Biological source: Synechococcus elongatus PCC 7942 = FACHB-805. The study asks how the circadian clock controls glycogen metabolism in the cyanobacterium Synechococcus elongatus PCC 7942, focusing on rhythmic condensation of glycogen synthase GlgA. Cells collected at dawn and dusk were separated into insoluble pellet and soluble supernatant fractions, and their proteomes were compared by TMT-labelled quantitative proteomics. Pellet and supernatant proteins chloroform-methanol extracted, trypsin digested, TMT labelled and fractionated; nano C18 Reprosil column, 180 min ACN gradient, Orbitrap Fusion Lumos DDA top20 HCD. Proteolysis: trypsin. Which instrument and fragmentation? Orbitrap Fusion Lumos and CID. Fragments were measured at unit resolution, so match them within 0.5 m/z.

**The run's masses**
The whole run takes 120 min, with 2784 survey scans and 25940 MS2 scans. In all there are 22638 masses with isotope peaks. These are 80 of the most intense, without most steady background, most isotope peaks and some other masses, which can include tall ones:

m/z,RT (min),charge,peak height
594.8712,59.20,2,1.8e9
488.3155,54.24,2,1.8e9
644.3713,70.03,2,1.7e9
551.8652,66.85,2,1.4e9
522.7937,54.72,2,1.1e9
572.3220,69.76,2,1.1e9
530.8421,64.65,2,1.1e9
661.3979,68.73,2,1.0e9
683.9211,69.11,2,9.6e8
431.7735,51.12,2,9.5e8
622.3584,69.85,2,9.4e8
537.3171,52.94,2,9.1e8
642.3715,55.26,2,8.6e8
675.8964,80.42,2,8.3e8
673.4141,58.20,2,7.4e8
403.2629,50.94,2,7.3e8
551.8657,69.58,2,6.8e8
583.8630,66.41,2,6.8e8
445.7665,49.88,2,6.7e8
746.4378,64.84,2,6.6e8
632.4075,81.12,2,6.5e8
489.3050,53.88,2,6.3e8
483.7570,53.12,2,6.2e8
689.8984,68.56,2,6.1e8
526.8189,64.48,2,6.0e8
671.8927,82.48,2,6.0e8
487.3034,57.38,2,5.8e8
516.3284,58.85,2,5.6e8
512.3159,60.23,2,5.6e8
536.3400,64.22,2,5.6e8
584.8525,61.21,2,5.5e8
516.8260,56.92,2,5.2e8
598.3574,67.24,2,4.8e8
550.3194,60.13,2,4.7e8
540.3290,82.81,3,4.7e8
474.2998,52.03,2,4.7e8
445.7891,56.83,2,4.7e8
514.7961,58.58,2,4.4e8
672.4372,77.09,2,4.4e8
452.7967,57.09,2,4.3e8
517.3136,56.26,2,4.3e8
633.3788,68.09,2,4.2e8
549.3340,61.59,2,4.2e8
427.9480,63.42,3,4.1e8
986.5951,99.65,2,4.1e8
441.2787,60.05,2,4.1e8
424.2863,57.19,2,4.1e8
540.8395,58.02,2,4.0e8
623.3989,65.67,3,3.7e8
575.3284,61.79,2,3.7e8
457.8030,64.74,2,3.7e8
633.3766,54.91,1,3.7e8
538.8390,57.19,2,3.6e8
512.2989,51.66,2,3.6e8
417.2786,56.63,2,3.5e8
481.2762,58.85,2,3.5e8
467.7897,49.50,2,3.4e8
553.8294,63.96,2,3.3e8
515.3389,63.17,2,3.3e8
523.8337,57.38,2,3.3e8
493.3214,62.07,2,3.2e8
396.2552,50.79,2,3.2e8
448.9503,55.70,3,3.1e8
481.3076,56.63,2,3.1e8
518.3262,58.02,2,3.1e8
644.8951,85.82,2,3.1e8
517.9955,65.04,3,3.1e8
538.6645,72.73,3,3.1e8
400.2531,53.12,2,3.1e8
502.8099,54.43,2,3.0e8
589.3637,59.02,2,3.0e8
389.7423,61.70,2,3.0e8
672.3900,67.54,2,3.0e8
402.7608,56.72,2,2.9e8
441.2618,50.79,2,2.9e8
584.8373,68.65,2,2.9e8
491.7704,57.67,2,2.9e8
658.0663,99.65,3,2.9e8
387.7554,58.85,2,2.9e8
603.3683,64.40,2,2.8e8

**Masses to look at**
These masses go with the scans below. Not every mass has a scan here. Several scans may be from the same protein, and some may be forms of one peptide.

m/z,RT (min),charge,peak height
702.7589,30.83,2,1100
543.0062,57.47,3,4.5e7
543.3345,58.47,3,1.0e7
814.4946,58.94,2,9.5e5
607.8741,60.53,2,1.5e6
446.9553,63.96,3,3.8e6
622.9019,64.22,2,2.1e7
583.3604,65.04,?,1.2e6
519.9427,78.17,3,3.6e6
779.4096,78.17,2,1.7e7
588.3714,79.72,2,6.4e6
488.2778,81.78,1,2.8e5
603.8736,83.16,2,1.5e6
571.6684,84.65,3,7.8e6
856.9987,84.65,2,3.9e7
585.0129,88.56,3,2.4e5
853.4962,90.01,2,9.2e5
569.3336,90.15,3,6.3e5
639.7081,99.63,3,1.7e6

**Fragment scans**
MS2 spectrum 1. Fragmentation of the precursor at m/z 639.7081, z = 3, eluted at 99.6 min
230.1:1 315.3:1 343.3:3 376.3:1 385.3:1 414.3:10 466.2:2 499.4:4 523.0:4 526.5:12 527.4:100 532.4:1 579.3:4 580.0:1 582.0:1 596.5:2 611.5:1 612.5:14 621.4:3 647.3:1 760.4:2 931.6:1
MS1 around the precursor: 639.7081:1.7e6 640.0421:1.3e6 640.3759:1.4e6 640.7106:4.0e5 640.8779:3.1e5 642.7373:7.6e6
Matched peaks:
- b7²⁺, 466.2
- b8²⁺, 523.0
- b9²⁺, 579.3
- y5, 647.3
- y6, 760.4
- b7, 931.6
ID: (tmt)-GIPSYIAILLDM(ox)PLR (90%)
From: DNA-directed RNA polymerase subunit gamma (rpoC1, P42079)

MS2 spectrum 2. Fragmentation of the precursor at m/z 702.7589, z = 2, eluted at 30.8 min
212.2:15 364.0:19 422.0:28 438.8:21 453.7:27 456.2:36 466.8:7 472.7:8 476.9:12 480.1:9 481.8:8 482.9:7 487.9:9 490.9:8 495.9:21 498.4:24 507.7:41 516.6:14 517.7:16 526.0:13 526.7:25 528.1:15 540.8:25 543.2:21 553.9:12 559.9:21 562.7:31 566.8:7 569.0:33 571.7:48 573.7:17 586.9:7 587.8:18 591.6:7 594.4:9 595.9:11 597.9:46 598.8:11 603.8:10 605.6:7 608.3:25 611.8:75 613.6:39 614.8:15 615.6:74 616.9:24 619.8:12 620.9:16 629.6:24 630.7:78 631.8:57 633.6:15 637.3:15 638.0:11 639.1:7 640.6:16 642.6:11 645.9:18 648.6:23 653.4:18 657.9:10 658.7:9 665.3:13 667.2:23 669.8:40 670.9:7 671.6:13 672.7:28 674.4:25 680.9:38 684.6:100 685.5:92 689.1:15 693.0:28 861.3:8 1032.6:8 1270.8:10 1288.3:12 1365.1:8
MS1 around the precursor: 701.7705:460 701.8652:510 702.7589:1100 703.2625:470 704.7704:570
Matched peaks: no ion series assigned
ID: unassigned

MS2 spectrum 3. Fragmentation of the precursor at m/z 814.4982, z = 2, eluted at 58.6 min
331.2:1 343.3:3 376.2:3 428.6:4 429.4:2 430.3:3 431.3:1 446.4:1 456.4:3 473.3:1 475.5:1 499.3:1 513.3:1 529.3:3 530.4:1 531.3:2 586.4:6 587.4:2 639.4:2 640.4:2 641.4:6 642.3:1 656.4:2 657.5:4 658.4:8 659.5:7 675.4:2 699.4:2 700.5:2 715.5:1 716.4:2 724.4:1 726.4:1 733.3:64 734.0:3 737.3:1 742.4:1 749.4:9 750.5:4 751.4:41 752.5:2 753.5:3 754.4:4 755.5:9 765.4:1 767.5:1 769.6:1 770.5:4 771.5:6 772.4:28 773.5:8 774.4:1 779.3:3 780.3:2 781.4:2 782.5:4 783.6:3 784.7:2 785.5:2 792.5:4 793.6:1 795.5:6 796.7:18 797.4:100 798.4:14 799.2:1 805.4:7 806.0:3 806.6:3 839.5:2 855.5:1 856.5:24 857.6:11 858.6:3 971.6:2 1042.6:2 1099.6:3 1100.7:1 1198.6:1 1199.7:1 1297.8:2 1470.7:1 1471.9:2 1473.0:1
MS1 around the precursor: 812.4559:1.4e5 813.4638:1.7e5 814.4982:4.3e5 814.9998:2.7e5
Matched peaks:
- y1, 376.2
- b2, 430.3
- b2 13C, 431.3
- b3, 529.3
- b3 13C, 530.4
- b5, 657.5
- b6-H2O, 754.4
- b6-NH3, 755.5
- b6, 772.4
- b6 13C, 773.5
- y5, 856.5
- y5 13C, 857.6
- y6, 971.6
- y8, 1099.6
- y8 13C, 1100.7
ID: (tmt)-TVVGAN(deam)NRPLK(tmt) (98%)
From: DNA-directed RNA polymerase subunit gamma (rpoC1, P42079)

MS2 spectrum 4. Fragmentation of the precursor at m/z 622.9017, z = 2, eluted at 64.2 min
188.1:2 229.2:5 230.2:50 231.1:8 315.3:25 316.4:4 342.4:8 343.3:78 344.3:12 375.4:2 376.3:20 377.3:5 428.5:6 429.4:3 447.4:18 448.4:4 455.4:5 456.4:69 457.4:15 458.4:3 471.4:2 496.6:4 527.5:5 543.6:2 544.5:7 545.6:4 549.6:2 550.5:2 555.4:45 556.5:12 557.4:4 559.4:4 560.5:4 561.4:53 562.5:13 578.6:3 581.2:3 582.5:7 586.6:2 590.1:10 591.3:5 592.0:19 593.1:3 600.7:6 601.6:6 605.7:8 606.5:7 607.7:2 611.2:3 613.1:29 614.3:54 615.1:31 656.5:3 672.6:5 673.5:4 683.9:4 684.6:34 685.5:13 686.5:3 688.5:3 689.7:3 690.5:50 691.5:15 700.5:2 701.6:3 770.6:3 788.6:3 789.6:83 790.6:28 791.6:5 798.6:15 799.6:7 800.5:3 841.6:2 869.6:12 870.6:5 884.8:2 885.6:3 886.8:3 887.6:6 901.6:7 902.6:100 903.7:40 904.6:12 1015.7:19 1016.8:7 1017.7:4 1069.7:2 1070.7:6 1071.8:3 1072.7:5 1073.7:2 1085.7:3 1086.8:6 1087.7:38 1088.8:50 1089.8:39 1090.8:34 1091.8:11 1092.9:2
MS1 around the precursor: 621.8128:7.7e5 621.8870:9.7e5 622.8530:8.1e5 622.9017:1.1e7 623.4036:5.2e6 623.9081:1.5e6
Matched peaks:
- a1, 315.3
- b1, 343.3
- y1, 376.3
- y1 13C, 377.3
- a2, 428.5
- y2, 447.4
- y2 13C, 448.4
- b2, 456.4
- b2 13C, 457.4
- a3, 527.5
- y3-NH3, 544.5
- b3, 555.4
- b3 13C, 556.5
- y3, 561.4
- y3 13C, 562.5
- prec-H2O²⁺, 614.3
- a4, 656.5
- b4, 684.6
- b4 13C, 685.5
- y4, 690.5
- y4 13C, 691.5
- a5, 770.6
- y5, 789.6
- y5 13C, 790.6
- b5, 798.6
- b5 13C, 799.6
- a6, 841.6
- b6, 869.6
- b6 13C, 870.6
- y6-NH3, 885.6
- y6, 902.6
- y6 13C, 903.7
ID: (tmt)-IIVENAK(tmt) (99%)
From: Thiazole synthase (thiG, Q31QR1)

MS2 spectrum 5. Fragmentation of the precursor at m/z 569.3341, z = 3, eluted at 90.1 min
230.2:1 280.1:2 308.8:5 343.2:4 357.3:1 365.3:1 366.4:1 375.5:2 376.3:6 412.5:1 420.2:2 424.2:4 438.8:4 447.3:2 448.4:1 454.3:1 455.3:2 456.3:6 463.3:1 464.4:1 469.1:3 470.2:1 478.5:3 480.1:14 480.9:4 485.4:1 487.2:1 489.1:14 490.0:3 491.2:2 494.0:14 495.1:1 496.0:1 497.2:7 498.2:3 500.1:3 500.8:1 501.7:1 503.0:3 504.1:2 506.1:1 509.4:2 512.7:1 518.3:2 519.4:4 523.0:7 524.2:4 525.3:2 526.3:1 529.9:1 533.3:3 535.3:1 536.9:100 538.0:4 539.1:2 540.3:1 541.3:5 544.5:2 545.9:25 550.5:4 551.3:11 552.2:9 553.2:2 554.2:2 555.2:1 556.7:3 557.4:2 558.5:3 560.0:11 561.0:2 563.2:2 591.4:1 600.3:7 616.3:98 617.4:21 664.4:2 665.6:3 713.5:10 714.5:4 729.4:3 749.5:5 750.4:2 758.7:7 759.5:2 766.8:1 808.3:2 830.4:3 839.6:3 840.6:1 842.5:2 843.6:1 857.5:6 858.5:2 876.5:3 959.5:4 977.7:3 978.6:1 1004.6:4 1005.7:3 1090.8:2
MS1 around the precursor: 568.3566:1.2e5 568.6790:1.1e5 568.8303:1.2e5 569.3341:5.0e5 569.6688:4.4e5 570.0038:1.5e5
Matched peaks:
- b6²⁺, 438.8
- b7-H2O²⁺, 480.1
- b7²⁺ or y8-NH3²⁺, 489.1
- y8²⁺, 497.2
- y4, 519.4
- b8-H2O²⁺, 536.9
- b8²⁺, 545.9
- b4, 600.3
- y5, 616.3
- y5 13C, 617.4
- b5, 713.5
- b5 13C, 714.5
- y6, 729.4
- y7, 830.4
- b6, 876.5
- b7, 977.7
- b7 13C, 978.6
ID: (tmt)-VGTLLYTLPAC(cam)LR (99%)
From: Glycosyltransferase 2-like domain-containing protein (Synpcc7942_0053, Q31S84)

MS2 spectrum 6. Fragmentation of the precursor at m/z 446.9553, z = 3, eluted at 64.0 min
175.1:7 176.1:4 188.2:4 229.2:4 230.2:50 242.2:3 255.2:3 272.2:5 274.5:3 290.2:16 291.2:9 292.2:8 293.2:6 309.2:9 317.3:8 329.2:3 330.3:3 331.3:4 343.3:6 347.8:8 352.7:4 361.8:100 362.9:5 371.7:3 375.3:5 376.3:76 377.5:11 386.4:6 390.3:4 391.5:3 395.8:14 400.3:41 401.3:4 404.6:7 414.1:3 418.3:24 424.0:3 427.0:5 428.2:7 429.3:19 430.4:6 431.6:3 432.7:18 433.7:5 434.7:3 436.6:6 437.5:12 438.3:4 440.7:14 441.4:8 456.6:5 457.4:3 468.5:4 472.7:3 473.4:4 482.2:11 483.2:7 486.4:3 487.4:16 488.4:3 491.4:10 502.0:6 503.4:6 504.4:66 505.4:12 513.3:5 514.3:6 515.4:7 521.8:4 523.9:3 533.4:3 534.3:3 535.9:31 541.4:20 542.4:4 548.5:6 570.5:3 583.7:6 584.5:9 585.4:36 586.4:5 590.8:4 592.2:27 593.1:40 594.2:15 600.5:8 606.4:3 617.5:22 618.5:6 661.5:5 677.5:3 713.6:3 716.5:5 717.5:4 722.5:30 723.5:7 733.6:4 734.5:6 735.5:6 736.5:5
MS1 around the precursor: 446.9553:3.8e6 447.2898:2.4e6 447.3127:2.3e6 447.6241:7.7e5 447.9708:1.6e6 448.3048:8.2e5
Matched peaks:
- b1, 343.3
- b4²⁺, 361.8
- y1, 376.3
- y1 13C, 377.5
- b5²⁺, 418.3
- y2-NH3, 487.4
- y2-NH3 13C, 488.4
- y2, 504.4
- y2 13C, 505.4
- b3, 585.4
- b3 13C, 586.4
- y3, 617.5
- y3 13C, 618.5
- b4, 722.5
- b4 13C, 723.5
ID: (tmt)-LIEHLQK(tmt) (99%)
From: Recombination protein RecR (recR, Q31NH0)

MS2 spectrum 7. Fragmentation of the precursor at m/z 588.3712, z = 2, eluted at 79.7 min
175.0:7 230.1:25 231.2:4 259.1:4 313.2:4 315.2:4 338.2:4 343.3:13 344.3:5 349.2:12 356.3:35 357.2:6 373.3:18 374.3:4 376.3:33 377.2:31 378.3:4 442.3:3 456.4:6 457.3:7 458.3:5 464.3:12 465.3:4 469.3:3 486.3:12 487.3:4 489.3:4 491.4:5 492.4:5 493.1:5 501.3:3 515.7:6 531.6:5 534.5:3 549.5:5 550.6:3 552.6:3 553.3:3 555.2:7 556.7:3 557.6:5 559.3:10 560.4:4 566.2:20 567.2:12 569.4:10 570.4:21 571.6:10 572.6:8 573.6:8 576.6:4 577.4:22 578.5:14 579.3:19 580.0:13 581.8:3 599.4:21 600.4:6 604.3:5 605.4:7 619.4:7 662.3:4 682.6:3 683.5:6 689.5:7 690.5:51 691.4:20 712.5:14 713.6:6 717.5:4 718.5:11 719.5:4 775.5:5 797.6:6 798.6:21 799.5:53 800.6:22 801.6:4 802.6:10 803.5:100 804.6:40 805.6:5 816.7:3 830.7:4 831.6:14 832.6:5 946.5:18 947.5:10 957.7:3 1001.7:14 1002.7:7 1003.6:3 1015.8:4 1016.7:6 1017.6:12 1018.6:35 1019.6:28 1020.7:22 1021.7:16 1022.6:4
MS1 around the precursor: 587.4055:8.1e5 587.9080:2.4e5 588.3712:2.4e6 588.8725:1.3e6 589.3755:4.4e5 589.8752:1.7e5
Matched peaks:
- y2-NH3, 259.1
- a1, 349.2
- y3, 373.3
- y3 13C, 374.3
- b2, 464.3
- b2 13C, 465.3
- y4-NH3, 469.3
- y4, 486.3
- y4 13C, 487.3
- a3, 549.5
- b3-H2O, 559.3
- b3-H2O 13C, 560.4
- b3, 577.4
- prec-H2O²⁺, 579.3
- y5, 599.4
- y5 13C, 600.4
- b4, 690.5
- b4 13C, 691.4
- y6, 712.5
- y6 13C, 713.6
- a5, 775.5
- y7, 799.5
- y7 13C, 800.6
- b5, 803.5
- b5 13C, 804.6
- b7, 1001.7
- b7 13C, 1002.7
ID: (tmt)-FSIIIPTR (99%)
From: Glycosyltransferase 2-like domain-containing protein (Synpcc7942_0053, Q31S84)

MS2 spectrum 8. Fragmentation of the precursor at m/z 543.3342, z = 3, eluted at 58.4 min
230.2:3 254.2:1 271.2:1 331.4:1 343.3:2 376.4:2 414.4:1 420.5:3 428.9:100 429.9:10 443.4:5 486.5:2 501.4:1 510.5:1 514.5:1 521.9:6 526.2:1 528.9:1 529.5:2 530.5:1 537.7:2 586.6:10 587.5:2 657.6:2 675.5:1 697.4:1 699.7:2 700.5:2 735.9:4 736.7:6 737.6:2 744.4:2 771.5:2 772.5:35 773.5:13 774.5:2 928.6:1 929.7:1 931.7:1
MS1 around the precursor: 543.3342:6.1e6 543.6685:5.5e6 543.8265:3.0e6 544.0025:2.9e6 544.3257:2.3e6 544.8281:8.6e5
Same neutral mass as scan 3, in a different charge state and at about the same time. Recurring here: scan 3's b3, b5 and b6.
Matched peaks:
- y5²⁺, 428.9
- b3, 529.5
- prec-H2O³⁺, 537.7
- y3, 586.6
- y3 13C, 587.5
- b5, 657.6
- b6, 772.5
- b6 13C, 773.5
ID: (tmt)-TVVGAN(deam)NRPLK(tmt) (90%)
From: DNA-directed RNA polymerase subunit gamma (rpoC1, P42079)

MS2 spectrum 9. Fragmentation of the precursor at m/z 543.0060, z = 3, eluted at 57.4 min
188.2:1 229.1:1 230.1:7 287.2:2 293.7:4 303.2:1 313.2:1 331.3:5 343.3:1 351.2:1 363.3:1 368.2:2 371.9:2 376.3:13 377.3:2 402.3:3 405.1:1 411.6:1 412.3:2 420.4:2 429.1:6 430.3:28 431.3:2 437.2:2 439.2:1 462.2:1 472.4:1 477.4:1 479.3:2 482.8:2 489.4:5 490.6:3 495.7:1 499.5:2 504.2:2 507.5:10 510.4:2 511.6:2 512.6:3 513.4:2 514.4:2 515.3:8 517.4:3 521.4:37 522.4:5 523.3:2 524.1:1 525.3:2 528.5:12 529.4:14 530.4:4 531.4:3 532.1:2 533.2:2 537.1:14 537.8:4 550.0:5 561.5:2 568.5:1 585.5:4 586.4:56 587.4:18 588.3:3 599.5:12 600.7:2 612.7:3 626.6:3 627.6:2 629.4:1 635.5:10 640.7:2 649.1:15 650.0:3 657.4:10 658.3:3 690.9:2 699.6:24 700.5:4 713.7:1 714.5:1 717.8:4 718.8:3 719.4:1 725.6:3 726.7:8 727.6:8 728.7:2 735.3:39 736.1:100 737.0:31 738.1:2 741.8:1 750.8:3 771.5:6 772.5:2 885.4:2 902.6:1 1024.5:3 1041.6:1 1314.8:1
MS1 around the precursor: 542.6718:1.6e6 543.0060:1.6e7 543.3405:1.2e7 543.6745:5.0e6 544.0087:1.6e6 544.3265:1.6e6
Relative to scan 3, this peptide measures about 0.99 Da lighter. Shared peaks include that scan's b2, b3, b5 and y1.
Matched peaks:
- b1, 331.3
- y1, 376.3
- a2, 402.3
- b2, 430.3
- b2 13C, 431.3
- y2, 489.4
- b8²⁺ or y7²⁺, 521.4
- b3, 529.4
- b3 13C, 530.4
- prec-H2O³⁺, 537.1
- y8²⁺, 550.0
- y3 or b4, 586.4
- y9²⁺, 599.5
- b10²⁺, 626.6
- y10²⁺, 649.1
- b5, 657.4
- b5 13C, 658.3
- y4-NH3, 725.6
- b6, 771.5
- b6 13C, 772.5
- b7, 885.4
ID: (tmt)-TVVGANNRPLK(tmt) (99%)
From: DNA-directed RNA polymerase subunit gamma (rpoC1, P42079)

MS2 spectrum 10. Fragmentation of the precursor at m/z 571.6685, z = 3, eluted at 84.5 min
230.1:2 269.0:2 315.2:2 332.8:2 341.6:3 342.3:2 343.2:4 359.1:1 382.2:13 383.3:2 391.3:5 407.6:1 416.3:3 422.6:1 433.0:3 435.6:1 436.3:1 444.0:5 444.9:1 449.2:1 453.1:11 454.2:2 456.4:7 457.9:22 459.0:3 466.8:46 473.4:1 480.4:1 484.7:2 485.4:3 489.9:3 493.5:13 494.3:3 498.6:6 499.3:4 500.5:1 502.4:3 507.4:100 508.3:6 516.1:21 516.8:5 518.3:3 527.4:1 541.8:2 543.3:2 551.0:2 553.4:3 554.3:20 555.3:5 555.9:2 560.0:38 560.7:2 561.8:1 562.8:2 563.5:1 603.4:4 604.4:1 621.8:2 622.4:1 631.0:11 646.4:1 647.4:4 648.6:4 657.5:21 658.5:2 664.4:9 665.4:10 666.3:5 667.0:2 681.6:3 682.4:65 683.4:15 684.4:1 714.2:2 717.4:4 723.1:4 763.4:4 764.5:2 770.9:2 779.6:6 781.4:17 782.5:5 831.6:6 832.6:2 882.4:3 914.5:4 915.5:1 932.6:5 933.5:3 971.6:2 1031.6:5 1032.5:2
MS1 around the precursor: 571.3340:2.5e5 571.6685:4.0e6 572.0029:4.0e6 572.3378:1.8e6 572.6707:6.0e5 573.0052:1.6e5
Matched peaks:
- b1, 343.2
- y3, 382.2
- y3 13C, 383.3
- y7²⁺, 391.3
- y4, 453.1
- y4 13C, 454.2
- b2, 456.4
- b6-H2O²⁺, 457.9
- b6²⁺, 466.8
- b7-H2O²⁺, 507.4
- b7²⁺, 516.1
- y5, 554.3
- y5 13C, 555.3
- y10²⁺, 555.9
- b3, 603.4
- b3 13C, 604.4
- b9²⁺, 631.0
- b10-H2O²⁺, 657.5
- y6-H2O, 664.4
- y6-NH3, 665.4
- y6, 682.4
- y6 13C, 683.4
- b4, 717.4
- b11²⁺, 723.1
- y7-H2O, 763.4
- y7-H2O 13C, 764.5
- b12²⁺, 779.6
- y7, 781.4
- y7 13C, 782.5
- b5, 831.6
- b5 13C, 832.6
- y8, 882.4
- b6-H2O, 914.5
- b6-H2O 13C, 915.5
- b6, 932.6
- b6 13C, 933.5
- b7, 1031.6
- b7 13C, 1032.5
ID: (tmt)-ILFNNTVQTALIH (99%)
From: DNA-directed RNA polymerase subunit gamma (rpoC1, P42079)

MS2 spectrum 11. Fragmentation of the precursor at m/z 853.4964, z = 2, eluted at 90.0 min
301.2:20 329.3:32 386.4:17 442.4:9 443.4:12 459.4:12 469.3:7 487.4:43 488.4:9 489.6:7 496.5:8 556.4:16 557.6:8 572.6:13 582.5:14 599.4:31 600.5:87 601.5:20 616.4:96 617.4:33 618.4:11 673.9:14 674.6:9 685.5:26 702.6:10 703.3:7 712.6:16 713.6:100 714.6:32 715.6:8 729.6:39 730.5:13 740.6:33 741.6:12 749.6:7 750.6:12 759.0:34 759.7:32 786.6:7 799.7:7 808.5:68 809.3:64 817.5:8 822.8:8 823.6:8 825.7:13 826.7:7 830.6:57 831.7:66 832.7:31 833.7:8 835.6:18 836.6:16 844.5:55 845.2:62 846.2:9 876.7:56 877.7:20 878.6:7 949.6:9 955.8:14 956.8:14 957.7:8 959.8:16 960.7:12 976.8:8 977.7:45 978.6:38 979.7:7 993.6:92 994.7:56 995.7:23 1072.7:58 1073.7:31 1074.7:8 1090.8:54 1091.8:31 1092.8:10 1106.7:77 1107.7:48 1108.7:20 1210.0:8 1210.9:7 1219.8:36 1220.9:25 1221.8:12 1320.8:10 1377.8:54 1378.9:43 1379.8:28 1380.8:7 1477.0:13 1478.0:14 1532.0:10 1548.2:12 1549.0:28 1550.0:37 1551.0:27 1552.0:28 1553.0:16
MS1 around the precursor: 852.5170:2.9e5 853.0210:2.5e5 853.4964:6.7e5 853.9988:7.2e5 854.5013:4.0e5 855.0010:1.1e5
The same neutral mass as scan 5, at another charge and at about the same time. Shared peaks include scan 5's b4, b5, b6, b7, y5, y6 and y7.
Matched peaks:
- a1, 301.2
- b1, 329.3
- b2, 386.4
- a3, 459.4
- b3-H2O, 469.3
- b3, 487.4
- b3 13C, 488.4
- a4, 572.6
- b4-H2O, 582.5
- b4, 600.5
- b4 13C, 601.5
- y5, 616.4
- y5 13C, 617.4
- a5, 685.5
- b5, 713.6
- b5 13C, 714.6
- y6, 729.6
- y6 13C, 730.5
- y7, 830.6
- prec-H2O²⁺, 844.5
- b6, 876.7
- b6 13C, 877.7
- b7-H2O, 959.8
- b7-H2O 13C, 960.7
- b7, 977.7
- y8, 993.6
- y8 13C, 994.7
- b8-H2O, 1072.7
- b8-H2O 13C, 1073.7
- b8, 1090.8
- b8 13C, 1091.8
- y9, 1106.7
- y9 13C, 1107.7
- y10, 1219.8
- y10 13C, 1220.9
- y11, 1320.8
- y12, 1377.8
- y12 13C, 1378.9
- b12, 1532.0
ID: (tmt)-VGTLLYTLPAC(cam)LR (99%)
From: Glycosyltransferase 2-like domain-containing protein (Synpcc7942_0053, Q31S84)

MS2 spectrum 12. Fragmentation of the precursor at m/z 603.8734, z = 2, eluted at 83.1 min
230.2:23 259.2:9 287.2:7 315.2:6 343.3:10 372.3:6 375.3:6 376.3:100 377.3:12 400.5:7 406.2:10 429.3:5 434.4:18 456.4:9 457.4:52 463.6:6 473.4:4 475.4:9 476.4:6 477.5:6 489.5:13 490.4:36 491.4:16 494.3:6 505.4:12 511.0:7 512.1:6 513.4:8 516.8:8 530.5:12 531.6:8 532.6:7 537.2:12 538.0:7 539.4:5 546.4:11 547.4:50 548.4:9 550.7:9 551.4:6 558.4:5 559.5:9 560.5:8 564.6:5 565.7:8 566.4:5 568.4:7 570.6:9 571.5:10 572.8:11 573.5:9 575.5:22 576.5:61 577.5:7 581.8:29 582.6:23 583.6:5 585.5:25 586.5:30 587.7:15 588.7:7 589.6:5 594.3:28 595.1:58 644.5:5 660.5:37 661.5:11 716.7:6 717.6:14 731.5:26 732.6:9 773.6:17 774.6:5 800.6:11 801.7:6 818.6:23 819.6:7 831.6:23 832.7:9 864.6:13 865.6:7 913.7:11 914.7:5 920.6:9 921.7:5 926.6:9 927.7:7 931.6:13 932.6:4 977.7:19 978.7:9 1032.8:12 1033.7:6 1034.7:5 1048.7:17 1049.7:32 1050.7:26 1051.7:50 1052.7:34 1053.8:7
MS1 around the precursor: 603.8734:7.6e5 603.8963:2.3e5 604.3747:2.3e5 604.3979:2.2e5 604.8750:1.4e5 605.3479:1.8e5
Matched peaks:
- b1, 287.2
- y3-NH3, 372.3
- a2, 406.2
- b2, 434.4
- y5 or b3, 547.4
- prec-H2O²⁺, 595.1
- y6, 660.5
- y6 13C, 661.5
- b5, 731.5
- b5 13C, 732.6
- y7, 773.6
- y7 13C, 774.6
- b6-H2O, 800.6
- b6-H2O 13C, 801.7
- b6, 818.6
- b6 13C, 819.6
- b7-H2O, 913.7
- b7-H2O 13C, 914.7
- y8, 920.6
- y8 13C, 921.7
- b7, 931.6
- b7 13C, 932.6
- b8, 1032.8
- b8 13C, 1033.7
ID: (tmt)-GFLLASLTR (99%)
From: CAAX prenyl protease 2/Lysostaphin resistance protein A-like domain-containing protein (Synpcc7942_0484, Q31R03)

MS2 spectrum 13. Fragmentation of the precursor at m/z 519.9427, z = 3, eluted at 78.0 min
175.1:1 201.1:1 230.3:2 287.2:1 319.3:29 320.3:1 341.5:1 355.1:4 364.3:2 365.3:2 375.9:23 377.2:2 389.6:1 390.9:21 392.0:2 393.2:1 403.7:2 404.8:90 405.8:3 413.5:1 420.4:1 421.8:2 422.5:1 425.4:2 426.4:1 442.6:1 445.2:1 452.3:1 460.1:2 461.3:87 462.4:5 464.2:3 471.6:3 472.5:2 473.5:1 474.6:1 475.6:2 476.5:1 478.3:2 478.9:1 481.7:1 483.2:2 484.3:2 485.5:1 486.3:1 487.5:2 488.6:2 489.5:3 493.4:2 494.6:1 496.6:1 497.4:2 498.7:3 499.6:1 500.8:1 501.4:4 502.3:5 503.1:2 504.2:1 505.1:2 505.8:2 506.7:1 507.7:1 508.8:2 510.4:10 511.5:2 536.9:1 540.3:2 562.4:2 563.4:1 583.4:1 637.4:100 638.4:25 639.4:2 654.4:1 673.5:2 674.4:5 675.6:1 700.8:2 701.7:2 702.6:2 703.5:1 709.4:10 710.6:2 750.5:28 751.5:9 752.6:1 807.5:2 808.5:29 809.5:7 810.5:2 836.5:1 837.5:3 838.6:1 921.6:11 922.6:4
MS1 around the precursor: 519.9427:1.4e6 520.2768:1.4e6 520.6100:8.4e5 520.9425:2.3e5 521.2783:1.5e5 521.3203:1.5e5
Matched peaks:
- y5²⁺, 319.3
- y6²⁺, 375.9
- b5²⁺, 404.8
- b6²⁺, 461.3
- b3, 562.4
- b3 13C, 563.4
- y5, 637.4
- y5 13C, 638.4
- b4, 709.4
- b4 13C, 710.6
- y6, 750.5
- y6 13C, 751.5
- b5, 808.5
- b5 13C, 809.5
- b6, 921.6
- b6 13C, 922.6
ID: (tmt)-QGM(ox)FVLPFM(ox)AR (99%)
From: Photosystem II CP47 reaction center protein (psbB, P31094)

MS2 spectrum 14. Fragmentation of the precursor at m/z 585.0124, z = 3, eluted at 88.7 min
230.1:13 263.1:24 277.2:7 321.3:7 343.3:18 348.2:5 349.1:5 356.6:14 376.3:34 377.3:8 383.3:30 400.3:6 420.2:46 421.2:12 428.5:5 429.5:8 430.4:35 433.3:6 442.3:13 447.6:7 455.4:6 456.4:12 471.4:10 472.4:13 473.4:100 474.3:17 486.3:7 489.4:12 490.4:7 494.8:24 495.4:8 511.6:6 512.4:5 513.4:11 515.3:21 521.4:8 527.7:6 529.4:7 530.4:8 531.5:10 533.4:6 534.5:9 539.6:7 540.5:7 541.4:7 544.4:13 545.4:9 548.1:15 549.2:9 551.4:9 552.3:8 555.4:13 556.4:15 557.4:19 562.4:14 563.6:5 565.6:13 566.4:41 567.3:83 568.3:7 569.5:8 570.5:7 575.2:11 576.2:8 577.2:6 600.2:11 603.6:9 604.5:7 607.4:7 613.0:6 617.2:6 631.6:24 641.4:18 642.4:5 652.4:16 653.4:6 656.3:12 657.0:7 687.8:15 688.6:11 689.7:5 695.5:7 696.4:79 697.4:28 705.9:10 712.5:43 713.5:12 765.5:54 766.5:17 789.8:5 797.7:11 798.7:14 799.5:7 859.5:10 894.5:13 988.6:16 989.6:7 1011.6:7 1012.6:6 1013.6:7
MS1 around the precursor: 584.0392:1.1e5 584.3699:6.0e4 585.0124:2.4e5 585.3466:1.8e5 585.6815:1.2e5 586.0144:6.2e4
Matched peaks:
- b1 or y3, 343.3
- y7²⁺, 383.3
- b2, 400.3
- b6²⁺, 430.4
- y4, 442.3
- b7²⁺, 494.8
- b3, 513.4
- y9²⁺, 521.4
- b8-H2O²⁺, 534.5
- y5, 555.4
- b9²⁺, 600.2
- b4, 641.4
- b4 13C, 642.4
- b10²⁺, 656.3
- y13²⁺ or b11²⁺, 705.9
- b5, 712.5
- b5 13C, 713.5
- y7, 765.5
- y7 13C, 766.5
- b6, 859.5
- y8, 894.5
- b7, 988.6
- b7 13C, 989.6
ID: (tmt)-LGIQAFEPILVE(-h2o)GR (85%)
From: DNA-directed RNA polymerase subunit gamma (rpoC1, P42079)

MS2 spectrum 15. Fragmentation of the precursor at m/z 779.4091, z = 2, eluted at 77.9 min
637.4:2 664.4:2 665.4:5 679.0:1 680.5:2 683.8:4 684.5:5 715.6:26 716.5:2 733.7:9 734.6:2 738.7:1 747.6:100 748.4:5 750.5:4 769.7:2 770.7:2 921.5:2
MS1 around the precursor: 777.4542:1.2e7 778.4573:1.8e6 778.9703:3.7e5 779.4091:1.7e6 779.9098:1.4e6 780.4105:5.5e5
Matched peaks:
- y6, 750.5
ID: (tmt)-QGM(ox)FVLPFM(ox)AR (60%)
From: Photosystem II CP47 reaction center protein (psbB, P31094), if the peptide is right

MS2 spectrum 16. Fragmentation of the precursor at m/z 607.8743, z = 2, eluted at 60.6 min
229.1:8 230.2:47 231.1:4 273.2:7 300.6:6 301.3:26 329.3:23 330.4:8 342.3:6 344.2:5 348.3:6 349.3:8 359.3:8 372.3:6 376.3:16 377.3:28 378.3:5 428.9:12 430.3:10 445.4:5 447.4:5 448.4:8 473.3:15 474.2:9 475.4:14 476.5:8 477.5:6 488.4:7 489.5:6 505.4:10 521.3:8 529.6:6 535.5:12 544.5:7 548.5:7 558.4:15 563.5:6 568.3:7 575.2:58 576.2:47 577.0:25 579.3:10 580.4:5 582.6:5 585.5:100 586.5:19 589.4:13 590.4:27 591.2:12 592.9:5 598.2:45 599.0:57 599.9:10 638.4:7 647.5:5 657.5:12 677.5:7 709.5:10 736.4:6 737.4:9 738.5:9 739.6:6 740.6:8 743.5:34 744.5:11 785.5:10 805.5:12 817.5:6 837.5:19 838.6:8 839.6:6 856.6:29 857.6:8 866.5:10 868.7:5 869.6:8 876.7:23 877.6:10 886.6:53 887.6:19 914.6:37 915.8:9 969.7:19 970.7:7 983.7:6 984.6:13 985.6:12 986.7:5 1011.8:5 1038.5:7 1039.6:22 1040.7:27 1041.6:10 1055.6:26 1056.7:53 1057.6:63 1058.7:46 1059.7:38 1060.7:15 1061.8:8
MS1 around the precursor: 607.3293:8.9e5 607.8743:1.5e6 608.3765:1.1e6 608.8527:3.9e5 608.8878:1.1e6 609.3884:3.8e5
Matched peaks:
- y2-NH3, 229.1
- a1, 301.3
- b1, 329.3
- y3-NH3, 342.3
- y3, 359.3
- b2, 430.3
- b3, 558.4
- prec-H2O²⁺, 599.0
- y6, 657.5
- b5, 743.5
- b5 13C, 744.5
- y7, 785.5
- b6, 856.6
- b6 13C, 857.6
- y8-NH3, 869.6
- y8, 886.6
- y8 13C, 887.6
- b7, 969.7
- b7 13C, 970.7
- b8, 1040.7
- b8 13C, 1041.6
ID: (tmt)-VTQGQILAR (99%)
From: Hemolysin secretion protein-like (Synpcc7942_1904, Q31LY5)

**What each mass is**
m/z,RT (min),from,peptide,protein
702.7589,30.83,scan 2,unassigned,-
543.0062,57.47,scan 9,(tmt)-TVVGANNRPLK(tmt),rpoC1
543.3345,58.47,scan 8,(tmt)-TVVGAN(deam)NRPLK(tmt),rpoC1
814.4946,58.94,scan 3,(tmt)-TVVGAN(deam)NRPLK(tmt),rpoC1
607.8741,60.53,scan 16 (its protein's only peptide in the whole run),(tmt)-VTQGQILAR,Hemolysin secretion protein-like (Q31LY5) (rests on one peptide)
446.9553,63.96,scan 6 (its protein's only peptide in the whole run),(tmt)-LIEHLQK(tmt),recR (rests on one peptide)
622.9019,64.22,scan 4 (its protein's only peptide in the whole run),(tmt)-IIVENAK(tmt),thiG (rests on one peptide)
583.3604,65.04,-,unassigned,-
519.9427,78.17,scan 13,(tmt)-QGM(ox)FVLPFM(ox)AR,psbB
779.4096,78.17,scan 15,(tmt)-QGM(ox)FVLPFM(ox)AR (uncertain),"psbB, if the peptide is right"
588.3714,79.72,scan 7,(tmt)-FSIIIPTR,Glycosyltransferase 2-like domain-containing protein (Q31S84)
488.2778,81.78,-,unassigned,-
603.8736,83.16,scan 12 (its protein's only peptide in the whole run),(tmt)-GFLLASLTR,CAAX prenyl protease 2/Lysostaphin resistance protein A-like domain-containing protein (Q31R03) (rests on one peptide)
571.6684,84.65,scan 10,(tmt)-ILFNNTVQTALIH,rpoC1
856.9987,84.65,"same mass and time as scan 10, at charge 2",(tmt)-ILFNNTVQTALIH,rpoC1
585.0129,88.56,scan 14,(tmt)-LGIQAFEPILVE(-h2o)GR,rpoC1
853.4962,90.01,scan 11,(tmt)-VGTLLYTLPAC(cam)LR,Glycosyltransferase 2-like domain-containing protein (Q31S84)
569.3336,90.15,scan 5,(tmt)-VGTLLYTLPAC(cam)LR,Glycosyltransferase 2-like domain-containing protein (Q31S84)
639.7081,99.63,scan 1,(tmt)-GIPSYIAILLDM(ox)PLR,rpoC1

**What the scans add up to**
- Scans 1, 3, 8, 9, 10 and 14: 4 peptides of DNA-directed RNA polymerase subunit gamma (rpoC1, P42079). These scans cover residues 119-133, 321-331, 438-451 and 612-624 of its 624 residues.
- Scans 5, 7 and 11: 2 peptides of Glycosyltransferase 2-like domain-containing protein (Synpcc7942_0053, Q31S84). These scans cover residues 4-11 and 14-26 of its 382 residues.